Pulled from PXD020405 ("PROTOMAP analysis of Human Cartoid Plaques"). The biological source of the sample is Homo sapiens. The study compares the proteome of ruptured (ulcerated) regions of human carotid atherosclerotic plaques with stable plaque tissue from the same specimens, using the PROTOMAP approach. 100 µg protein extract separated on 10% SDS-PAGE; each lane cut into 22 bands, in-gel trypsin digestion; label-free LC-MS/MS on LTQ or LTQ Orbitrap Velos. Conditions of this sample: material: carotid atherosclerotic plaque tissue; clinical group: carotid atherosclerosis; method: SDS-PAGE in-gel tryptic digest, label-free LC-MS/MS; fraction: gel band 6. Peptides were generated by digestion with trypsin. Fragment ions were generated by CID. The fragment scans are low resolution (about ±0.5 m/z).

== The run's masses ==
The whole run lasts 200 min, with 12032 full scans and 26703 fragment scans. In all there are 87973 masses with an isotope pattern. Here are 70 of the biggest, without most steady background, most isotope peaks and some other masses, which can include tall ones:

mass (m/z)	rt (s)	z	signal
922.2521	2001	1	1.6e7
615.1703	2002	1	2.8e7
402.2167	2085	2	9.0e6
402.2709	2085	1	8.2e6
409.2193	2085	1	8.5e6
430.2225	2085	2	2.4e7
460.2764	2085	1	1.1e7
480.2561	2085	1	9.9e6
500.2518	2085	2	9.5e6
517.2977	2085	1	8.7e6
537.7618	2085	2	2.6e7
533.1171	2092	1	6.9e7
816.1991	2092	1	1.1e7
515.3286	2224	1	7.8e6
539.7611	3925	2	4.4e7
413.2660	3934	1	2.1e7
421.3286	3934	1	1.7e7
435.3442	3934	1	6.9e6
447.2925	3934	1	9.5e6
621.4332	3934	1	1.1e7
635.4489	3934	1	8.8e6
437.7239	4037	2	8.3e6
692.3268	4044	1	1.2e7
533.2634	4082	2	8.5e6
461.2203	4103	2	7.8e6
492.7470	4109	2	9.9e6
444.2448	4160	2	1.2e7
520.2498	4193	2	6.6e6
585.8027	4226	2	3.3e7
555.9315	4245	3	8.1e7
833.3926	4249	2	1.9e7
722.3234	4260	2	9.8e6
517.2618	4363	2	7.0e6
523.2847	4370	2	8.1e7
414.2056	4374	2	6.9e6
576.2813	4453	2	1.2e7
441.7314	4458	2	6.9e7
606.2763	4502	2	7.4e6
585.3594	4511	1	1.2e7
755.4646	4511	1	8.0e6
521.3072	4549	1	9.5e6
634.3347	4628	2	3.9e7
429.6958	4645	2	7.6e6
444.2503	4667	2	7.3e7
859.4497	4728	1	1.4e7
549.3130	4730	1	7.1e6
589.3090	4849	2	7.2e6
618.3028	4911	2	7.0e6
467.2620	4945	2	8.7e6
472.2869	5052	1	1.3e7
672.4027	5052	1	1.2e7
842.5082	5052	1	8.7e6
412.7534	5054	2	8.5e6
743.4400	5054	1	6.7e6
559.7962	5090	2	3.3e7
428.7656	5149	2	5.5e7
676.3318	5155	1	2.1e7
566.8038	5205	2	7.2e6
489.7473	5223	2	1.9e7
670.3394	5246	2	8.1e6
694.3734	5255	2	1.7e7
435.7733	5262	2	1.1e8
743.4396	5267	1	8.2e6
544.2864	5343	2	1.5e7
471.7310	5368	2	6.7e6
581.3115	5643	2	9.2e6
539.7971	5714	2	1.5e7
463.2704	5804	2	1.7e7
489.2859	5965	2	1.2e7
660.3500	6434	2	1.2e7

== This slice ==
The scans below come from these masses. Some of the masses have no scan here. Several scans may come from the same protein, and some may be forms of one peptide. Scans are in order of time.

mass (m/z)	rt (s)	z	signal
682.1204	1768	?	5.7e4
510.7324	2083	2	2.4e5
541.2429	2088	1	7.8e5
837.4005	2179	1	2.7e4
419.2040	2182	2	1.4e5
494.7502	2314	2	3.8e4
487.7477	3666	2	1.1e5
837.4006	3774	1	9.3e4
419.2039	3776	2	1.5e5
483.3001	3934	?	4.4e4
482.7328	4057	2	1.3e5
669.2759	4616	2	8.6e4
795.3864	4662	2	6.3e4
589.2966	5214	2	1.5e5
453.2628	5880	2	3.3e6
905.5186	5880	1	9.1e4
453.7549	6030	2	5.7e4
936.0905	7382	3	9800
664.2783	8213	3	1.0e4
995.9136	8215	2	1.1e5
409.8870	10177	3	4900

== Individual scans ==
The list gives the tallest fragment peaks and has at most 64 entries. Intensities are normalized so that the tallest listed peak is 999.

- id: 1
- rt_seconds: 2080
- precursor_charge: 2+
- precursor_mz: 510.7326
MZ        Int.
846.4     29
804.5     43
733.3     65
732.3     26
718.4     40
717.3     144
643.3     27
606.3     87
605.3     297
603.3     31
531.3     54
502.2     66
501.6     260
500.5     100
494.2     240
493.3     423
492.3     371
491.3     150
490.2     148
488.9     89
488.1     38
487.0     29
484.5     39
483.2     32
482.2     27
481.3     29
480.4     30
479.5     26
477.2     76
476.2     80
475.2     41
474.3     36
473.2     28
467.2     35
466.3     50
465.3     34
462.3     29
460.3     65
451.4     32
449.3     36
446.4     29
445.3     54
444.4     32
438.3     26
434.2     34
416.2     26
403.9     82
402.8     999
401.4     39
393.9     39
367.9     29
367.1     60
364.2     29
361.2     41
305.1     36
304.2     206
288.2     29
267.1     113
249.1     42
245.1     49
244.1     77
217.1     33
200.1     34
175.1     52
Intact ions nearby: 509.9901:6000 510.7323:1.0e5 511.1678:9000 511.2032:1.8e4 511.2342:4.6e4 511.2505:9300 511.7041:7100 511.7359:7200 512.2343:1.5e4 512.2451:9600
Ions assigned:
- y1, 175.1
- b2, 217.1
- b3, 288.2
- y2, 304.2
- y7^2+, 402.8
- b4, 416.2
- y4-NH3, 473.2
- y4, 490.2
- parent-H2O^2+, 501.6
- b5, 531.3
- y5, 605.3
- y5 isotope, 606.3
- b7, 717.3
- b7 isotope, 718.4
- y6, 733.3
- y7, 804.5
- b8, 846.4
Rank 1: TDAKN[Deamidated]GEER
Match probability: 95%

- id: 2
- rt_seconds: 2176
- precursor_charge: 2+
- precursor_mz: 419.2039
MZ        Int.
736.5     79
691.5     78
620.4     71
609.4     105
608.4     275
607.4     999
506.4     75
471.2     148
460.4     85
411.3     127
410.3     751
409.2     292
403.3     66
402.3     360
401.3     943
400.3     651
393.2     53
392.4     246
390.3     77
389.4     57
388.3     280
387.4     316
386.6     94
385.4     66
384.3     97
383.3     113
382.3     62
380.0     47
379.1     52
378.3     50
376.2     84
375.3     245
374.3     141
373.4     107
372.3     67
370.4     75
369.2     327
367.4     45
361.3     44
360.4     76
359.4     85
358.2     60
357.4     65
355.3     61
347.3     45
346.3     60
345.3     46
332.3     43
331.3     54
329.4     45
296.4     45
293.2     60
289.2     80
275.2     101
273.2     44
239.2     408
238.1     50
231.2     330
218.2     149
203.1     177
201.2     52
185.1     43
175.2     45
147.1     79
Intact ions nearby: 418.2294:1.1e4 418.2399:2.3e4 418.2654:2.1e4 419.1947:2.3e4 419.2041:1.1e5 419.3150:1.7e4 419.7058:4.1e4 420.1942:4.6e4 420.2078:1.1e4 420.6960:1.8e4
Ions assigned:
- y1, 147.1
- y2-NH3, 201.2
- a2, 203.1
- y2, 218.2
- b2, 231.2
- y3, 331.3
- b3, 378.3
- parent-H2O^2+, 410.3
- y4, 460.4
- y5, 607.4
- y5 isotope, 608.4
- b5, 620.4
- b6, 691.5
- y6, 736.5
Rank 1: TEM[Oxidation]EIAK
Match probability: 99%

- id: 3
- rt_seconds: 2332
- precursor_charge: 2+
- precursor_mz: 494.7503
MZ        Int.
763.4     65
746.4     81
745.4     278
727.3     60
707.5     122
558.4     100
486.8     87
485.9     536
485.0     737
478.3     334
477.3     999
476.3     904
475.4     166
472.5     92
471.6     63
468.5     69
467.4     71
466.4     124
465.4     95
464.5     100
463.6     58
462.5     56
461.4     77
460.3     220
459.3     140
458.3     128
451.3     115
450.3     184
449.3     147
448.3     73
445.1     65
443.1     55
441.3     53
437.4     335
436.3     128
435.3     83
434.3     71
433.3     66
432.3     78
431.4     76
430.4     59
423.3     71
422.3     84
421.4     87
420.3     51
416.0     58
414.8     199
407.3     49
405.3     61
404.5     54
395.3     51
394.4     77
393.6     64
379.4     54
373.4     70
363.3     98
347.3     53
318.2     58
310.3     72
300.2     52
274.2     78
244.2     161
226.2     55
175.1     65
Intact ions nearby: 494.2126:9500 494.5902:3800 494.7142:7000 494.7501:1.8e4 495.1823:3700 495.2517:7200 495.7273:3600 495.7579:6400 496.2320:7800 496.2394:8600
Ions assigned:
- a2, 175.1
- y2-H2O, 226.2
- y2, 244.2
- b3-H2O, 300.2
- b3, 318.2
- y8^2+, 437.4
- y5, 558.4
- b7-H2O, 727.3
- b7, 745.4
- b7 isotope, 746.4
Rank 1: DSDLGKEPK
Match probability: 99%

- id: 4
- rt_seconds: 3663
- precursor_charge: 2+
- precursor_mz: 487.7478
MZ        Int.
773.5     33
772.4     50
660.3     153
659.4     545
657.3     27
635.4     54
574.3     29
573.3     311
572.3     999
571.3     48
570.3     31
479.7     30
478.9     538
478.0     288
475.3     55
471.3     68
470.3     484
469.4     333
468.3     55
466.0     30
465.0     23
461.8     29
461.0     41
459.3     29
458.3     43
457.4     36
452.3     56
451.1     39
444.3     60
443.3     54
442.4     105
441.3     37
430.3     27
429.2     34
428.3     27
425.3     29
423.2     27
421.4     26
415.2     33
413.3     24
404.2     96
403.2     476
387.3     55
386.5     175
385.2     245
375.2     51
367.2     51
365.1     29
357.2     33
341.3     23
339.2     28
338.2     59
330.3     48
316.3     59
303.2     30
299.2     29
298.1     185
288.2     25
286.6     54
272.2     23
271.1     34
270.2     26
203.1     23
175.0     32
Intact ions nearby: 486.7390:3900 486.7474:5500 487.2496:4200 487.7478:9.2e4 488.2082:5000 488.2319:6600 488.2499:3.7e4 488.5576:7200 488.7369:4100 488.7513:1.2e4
Ions assigned:
- b2, 203.1
- a3, 288.2
- b3-H2O, 298.1
- y2, 303.2
- b3, 316.3
- b4-H2O, 385.2
- y7^2+, 386.5
- b4, 403.2
- y3, 404.2
- y4, 475.3
- parent-H2O^2+, 478.9
- b6, 571.3
- y5, 572.3
- y5 isotope, 573.3
- y6, 659.4
- y6 isotope, 660.3
Rank 1: N[Deamidated]SLSPATQR
Match probability: 99%

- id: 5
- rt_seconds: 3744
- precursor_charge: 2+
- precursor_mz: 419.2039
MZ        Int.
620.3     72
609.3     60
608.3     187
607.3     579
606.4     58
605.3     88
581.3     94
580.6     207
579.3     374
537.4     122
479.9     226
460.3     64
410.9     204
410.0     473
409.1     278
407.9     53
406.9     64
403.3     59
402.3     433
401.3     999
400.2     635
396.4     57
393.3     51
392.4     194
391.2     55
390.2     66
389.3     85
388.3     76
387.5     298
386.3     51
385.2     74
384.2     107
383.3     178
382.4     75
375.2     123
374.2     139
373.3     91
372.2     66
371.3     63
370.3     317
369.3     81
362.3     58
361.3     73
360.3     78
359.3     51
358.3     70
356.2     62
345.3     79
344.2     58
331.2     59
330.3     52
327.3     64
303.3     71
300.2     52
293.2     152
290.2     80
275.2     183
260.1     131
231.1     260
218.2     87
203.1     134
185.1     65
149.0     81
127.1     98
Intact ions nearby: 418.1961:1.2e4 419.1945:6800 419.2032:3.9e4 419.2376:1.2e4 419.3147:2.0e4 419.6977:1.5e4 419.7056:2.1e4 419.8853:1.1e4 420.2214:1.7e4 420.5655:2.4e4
Same precursor as scan 2, but 26 min later. Recurring here: scan 2's b2, b5, y2, y3, y4 and y5.
Ions assigned:
- a2, 203.1
- y2, 218.2
- b2, 231.1
- y3, 331.2
- parent-H2O^2+, 410.0
- y4, 460.3
- y5, 607.3
- y5 isotope, 608.3
- b5, 620.3
Rank 1: TEM[Oxidation]EIAK
Match probability: 95%

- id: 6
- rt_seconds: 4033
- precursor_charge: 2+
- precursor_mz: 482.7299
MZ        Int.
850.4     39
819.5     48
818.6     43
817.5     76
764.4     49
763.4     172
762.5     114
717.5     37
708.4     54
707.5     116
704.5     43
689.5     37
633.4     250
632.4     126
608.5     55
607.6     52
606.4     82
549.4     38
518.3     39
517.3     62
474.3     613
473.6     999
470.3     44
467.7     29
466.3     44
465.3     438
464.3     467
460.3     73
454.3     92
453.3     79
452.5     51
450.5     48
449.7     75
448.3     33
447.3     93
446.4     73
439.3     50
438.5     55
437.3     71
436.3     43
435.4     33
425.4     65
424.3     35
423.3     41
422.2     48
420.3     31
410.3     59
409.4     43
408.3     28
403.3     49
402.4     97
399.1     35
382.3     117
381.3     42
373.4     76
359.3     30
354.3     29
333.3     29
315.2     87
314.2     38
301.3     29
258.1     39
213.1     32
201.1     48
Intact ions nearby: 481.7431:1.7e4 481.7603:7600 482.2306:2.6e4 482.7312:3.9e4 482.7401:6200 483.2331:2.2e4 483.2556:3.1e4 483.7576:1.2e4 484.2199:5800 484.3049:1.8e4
Ions assigned:
- b2, 258.1
- y3, 301.3
- b3, 359.3
- y4, 402.4
- parent-H2O^2+, 473.6
- y5, 549.4
- y6, 606.4
- y7-H2O, 689.5
- y7, 707.5
- y7 isotope, 708.4
Rank 1: C[Carbamidomethyl]PTGFTGPK
Match probability: 35%
Also possible: LSMDGSPTR at M+1 (confidence 25%); anything else (confidence 40%)
Another sequence also explains some of the peaks.

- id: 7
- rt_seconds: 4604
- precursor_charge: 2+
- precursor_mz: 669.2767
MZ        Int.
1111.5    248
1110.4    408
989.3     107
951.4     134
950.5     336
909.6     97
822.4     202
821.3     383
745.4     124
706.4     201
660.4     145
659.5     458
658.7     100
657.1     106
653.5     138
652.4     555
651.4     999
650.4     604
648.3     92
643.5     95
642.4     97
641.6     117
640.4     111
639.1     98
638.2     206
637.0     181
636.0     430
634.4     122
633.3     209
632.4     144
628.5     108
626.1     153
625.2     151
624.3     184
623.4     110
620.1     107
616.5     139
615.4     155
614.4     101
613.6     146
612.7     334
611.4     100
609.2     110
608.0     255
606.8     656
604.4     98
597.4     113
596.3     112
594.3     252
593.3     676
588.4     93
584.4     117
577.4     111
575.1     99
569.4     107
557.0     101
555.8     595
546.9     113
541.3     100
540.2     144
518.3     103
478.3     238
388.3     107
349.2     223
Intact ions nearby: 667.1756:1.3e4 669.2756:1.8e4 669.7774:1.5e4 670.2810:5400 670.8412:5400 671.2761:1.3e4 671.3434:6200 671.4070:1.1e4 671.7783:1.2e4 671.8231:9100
Ions assigned:
- y2, 349.2
- b3, 388.3
- y3, 478.3
- y8^2+, 555.8
- y4, 593.3
- y4 isotope, 594.3
- y9^2+, 612.7
- b5, 632.4
- y5, 706.4
- b6, 745.4
- y6, 821.3
- y6 isotope, 822.4
- y7, 950.5
- y7 isotope, 951.4
- y8, 1110.4
- y8 isotope, 1111.5
Rank 1: LNC[Carbamidomethyl]EDIDEC[Carbamidomethyl]R[Methyl]
Match probability: 60%
Also possible: LNC[Carbamidomethyl]EDIDE[Methyl]C[Carbamidomethyl]R (confidence 25%); anything else (confidence 15%)
Same sequence; the site is what is uncertain.

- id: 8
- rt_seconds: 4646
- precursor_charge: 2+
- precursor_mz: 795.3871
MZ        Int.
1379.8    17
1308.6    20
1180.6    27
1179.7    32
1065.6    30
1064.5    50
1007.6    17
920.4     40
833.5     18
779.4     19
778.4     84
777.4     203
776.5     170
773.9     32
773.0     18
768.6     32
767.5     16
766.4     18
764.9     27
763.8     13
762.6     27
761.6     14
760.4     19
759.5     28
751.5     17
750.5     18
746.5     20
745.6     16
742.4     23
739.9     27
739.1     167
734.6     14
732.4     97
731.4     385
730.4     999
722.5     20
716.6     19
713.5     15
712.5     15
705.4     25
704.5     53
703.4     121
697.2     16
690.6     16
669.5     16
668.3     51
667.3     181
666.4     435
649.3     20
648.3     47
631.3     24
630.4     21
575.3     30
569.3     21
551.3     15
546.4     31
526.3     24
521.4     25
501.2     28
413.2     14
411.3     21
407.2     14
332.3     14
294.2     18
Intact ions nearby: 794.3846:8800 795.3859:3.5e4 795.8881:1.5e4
Ions assigned:
- b5, 630.4
Rank 1: WSDQLSGFSLHANK
Match probability: 65%
Also possible: anything else (confidence 35%)

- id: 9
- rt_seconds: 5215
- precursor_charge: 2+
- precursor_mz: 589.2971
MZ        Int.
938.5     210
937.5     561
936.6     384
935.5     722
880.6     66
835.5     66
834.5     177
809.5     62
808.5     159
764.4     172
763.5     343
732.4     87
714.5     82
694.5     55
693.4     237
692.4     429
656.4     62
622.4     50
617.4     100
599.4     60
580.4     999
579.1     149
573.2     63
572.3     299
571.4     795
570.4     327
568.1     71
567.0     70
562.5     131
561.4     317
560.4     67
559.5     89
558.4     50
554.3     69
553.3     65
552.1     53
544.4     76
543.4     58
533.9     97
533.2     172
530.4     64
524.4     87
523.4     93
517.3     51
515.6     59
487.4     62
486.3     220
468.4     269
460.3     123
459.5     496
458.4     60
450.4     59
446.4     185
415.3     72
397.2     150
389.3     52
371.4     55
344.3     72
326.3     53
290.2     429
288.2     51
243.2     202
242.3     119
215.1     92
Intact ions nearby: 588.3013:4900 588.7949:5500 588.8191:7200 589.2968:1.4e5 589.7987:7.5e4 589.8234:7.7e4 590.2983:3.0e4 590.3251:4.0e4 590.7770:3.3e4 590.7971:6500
Ions assigned:
- a2, 215.1
- b2, 243.2
- y2, 288.2
- b3-H2O, 326.3
- b3, 344.3
- y3-H2O, 371.4
- y3, 389.3
- b4-H2O, 397.2
- b4, 415.3
- y4, 446.4
- a5, 458.4
- y9^2+ or b5-H2O, 468.4
- b5, 486.3
- b5 isotope, 487.4
- y5-H2O, 543.4
- y5-NH3, 544.4
- y5, 561.4
- y5 isotope, 562.5
- parent-H2O^2+, 580.4
- b6-H2O, 599.4
- b6, 617.4
- y6, 692.4
- y6 isotope, 693.4
- b7, 732.4
- y7, 763.5
- y7 isotope, 764.4
- y8, 834.5
- y8 isotope, 835.5
- y9, 935.5
- y9 isotope, 936.6
Rank 1: IETAAMDGTLR
Match probability: 99%

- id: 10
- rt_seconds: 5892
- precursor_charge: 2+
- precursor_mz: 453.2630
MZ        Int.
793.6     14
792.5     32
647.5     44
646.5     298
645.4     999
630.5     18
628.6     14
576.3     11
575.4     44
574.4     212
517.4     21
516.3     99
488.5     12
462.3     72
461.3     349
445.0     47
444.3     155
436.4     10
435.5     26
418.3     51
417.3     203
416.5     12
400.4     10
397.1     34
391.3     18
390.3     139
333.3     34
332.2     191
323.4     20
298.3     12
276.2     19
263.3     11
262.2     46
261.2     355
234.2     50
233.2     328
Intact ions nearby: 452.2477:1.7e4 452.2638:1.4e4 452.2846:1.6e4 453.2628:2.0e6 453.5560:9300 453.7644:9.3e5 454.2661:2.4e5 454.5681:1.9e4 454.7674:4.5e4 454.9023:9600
Ions assigned:
- a2, 233.2
- b2, 261.2
- y2, 276.2
- b3, 332.2
- y3, 390.3
- y3 isotope, 391.3
- a4, 417.3
- y4, 461.3
- y4 isotope, 462.3
- b5, 516.3
- b5 isotope, 517.4
- y5, 574.4
- y5 isotope, 575.4
- y6, 645.4
- y6 isotope, 646.5
- y7, 792.5
- y7 isotope, 793.6
Rank 1: LFALANTR
Match probability: 99%

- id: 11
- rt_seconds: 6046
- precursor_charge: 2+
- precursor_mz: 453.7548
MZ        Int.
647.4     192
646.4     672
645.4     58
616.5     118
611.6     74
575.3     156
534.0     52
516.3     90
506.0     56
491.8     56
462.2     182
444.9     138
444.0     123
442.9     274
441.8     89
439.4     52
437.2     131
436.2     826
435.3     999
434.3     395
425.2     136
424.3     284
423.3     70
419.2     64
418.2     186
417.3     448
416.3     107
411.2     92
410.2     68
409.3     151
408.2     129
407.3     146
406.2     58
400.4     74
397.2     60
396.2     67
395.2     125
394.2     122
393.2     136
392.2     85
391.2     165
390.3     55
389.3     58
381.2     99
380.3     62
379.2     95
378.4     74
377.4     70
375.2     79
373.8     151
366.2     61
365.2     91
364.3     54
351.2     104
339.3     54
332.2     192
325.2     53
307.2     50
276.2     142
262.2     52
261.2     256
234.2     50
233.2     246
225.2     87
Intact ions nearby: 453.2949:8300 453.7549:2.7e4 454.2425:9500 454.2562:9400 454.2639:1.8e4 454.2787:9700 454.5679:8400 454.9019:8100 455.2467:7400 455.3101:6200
Relative to scan 10, this peptide measures about 0.98 Da heavier. Shared peaks include that scan's b2, b3, b5 and y2.
Ions assigned:
- a2, 233.2
- b2, 261.2
- y2, 276.2
- b3, 332.2
- y3, 391.2
- parent-H2O^2+, 444.9
- y4, 462.2
- b5, 516.3
- y5, 575.3
- y6, 646.4
- y6 isotope, 647.4
Rank 1: LFALAN[Deamidated]TR
Match probability: 98%

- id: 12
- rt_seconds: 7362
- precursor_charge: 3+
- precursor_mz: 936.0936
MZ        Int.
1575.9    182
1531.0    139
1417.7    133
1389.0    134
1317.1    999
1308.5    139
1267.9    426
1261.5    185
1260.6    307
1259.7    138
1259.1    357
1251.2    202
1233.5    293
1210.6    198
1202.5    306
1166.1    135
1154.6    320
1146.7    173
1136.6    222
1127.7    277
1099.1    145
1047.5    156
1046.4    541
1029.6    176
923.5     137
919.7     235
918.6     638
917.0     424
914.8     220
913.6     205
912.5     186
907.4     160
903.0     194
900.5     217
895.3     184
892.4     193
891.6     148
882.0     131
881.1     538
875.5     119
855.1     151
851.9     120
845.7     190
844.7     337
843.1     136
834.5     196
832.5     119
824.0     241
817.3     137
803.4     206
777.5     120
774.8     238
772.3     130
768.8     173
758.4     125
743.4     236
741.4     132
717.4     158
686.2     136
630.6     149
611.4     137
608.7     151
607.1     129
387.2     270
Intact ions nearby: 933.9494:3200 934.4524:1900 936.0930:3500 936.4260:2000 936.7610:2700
Ions assigned:
- y3, 387.2
- y5-H2O, 611.4
- y12^2+, 717.4
- y6, 743.4
- y14^2+, 824.0
- y15^2+, 881.1
- b9, 1046.4
- b9 isotope, 1047.5
- b21^2+, 1210.6
Rank 1: NNDPEM[Oxidation]TEVNVNNSDC[Carbamidomethyl]ITNEILVR
Match probability: 90%

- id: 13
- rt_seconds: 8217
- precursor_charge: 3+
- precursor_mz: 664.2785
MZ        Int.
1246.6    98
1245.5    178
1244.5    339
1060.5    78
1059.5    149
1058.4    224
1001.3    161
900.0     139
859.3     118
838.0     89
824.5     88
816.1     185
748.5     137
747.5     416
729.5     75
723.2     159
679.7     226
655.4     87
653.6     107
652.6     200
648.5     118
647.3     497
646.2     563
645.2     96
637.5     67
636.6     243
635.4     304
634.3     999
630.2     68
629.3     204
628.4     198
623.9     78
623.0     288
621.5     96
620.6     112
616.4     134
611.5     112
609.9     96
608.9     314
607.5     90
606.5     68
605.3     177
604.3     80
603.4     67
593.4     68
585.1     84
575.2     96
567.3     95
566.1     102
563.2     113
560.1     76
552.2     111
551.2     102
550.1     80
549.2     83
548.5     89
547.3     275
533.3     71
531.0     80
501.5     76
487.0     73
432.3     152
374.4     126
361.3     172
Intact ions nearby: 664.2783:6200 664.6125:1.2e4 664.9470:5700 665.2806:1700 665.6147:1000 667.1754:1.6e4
Ions assigned:
- y3, 361.3
- y7^2+, 374.4
- y4, 432.3
- b8^2+, 501.5
- y5, 547.3
- y5 isotope, 548.5
- b5, 563.2
- y6-H2O, 616.4
- b10^2+, 623.0
- y6, 634.3
- y6 isotope, 635.4
- b11^2+, 679.7
- b6, 723.2
- y7-H2O, 729.5
- y7, 747.5
- y7 isotope, 748.5
- b14^2+, 816.1
- b15^2+, 859.3
- b16-H2O^2+, 900.0
- b8, 1001.3
- b9, 1058.4
- b9 isotope, 1059.5
- b10, 1244.5
- b10 isotope, 1245.5
Rank 1: N[Deamidated]GFDQC[Carbamidomethyl]DYGWLSDASVR
Match probability: 95%

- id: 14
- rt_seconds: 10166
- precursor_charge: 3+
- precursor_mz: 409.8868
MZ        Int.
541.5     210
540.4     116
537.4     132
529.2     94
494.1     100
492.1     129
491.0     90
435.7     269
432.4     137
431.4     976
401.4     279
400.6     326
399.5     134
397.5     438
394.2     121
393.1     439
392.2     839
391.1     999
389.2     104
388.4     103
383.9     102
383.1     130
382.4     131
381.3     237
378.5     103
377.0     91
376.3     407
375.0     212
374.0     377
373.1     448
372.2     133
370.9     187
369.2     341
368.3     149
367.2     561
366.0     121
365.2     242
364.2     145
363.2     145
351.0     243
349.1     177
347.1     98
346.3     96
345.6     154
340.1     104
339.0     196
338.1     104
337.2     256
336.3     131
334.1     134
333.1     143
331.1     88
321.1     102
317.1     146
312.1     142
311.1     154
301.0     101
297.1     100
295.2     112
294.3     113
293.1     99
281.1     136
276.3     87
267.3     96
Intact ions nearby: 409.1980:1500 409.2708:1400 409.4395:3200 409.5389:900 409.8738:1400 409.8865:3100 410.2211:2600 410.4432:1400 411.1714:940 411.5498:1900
Ions assigned:
- y2, 294.3
- b3, 376.3
Rank 1: YLVLANM[Oxidation]LM[Oxidation]K
Match probability: 60%
Also possible: anything else (confidence 40%)

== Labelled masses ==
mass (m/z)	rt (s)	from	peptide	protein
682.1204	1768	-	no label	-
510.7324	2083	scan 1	TDAKN[Deamidated]GEER	LMOD1
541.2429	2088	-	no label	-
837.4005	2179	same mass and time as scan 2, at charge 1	TEM[Oxidation]EIAK	LMOD1
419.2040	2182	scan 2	TEM[Oxidation]EIAK	LMOD1
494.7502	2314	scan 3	DSDLGKEPK	LMOD1
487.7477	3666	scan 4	N[Deamidated]SLSPATQR	LMOD1
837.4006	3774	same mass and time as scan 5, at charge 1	TEM[Oxidation]EIAK	LMOD1
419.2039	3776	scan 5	TEM[Oxidation]EIAK	LMOD1
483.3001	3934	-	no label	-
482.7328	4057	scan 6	C[Carbamidomethyl]PTGFTGPK (only a guess)	LRP1, if the peptide is right
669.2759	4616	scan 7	LNC[Carbamidomethyl]EDIDEC[Carbamidomethyl]R[Methyl] (site uncertain)	EFEMP1
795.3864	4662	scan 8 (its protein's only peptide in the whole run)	WSDQLSGFSLHANK (uncertain)	ZNF518B, if the peptide is right (rests on one peptide)
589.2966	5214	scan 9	IETAAMDGTLR	LRP1
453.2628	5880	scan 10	LFALANTR	LMOD1
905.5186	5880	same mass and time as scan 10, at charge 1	LFALANTR	LMOD1
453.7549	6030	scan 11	LFALAN[Deamidated]TR	LMOD1
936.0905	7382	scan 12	NNDPEM[Oxidation]TEVNVNNSDC[Carbamidomethyl]ITNEILVR	LMOD1
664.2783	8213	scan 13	N[Deamidated]GFDQC[Carbamidomethyl]DYGWLSDASVR	VCAN
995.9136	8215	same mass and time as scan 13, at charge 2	N[Deamidated]GFDQC[Carbamidomethyl]DYGWLSDASVR	VCAN
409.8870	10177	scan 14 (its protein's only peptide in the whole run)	YLVLANM[Oxidation]LM[Oxidation]K (uncertain)	COPS2, if the peptide is right (rests on one peptide)

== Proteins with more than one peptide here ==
- Scans 1, 2, 3, 4, 5, 10, 11 and 12: 6 peptides of Leiomodin-1 (LMOD1, P29536). These scans cover residues 96-104, 118-126, 327-350, 363-370, 433-439 and 552-560 of its 600 residues.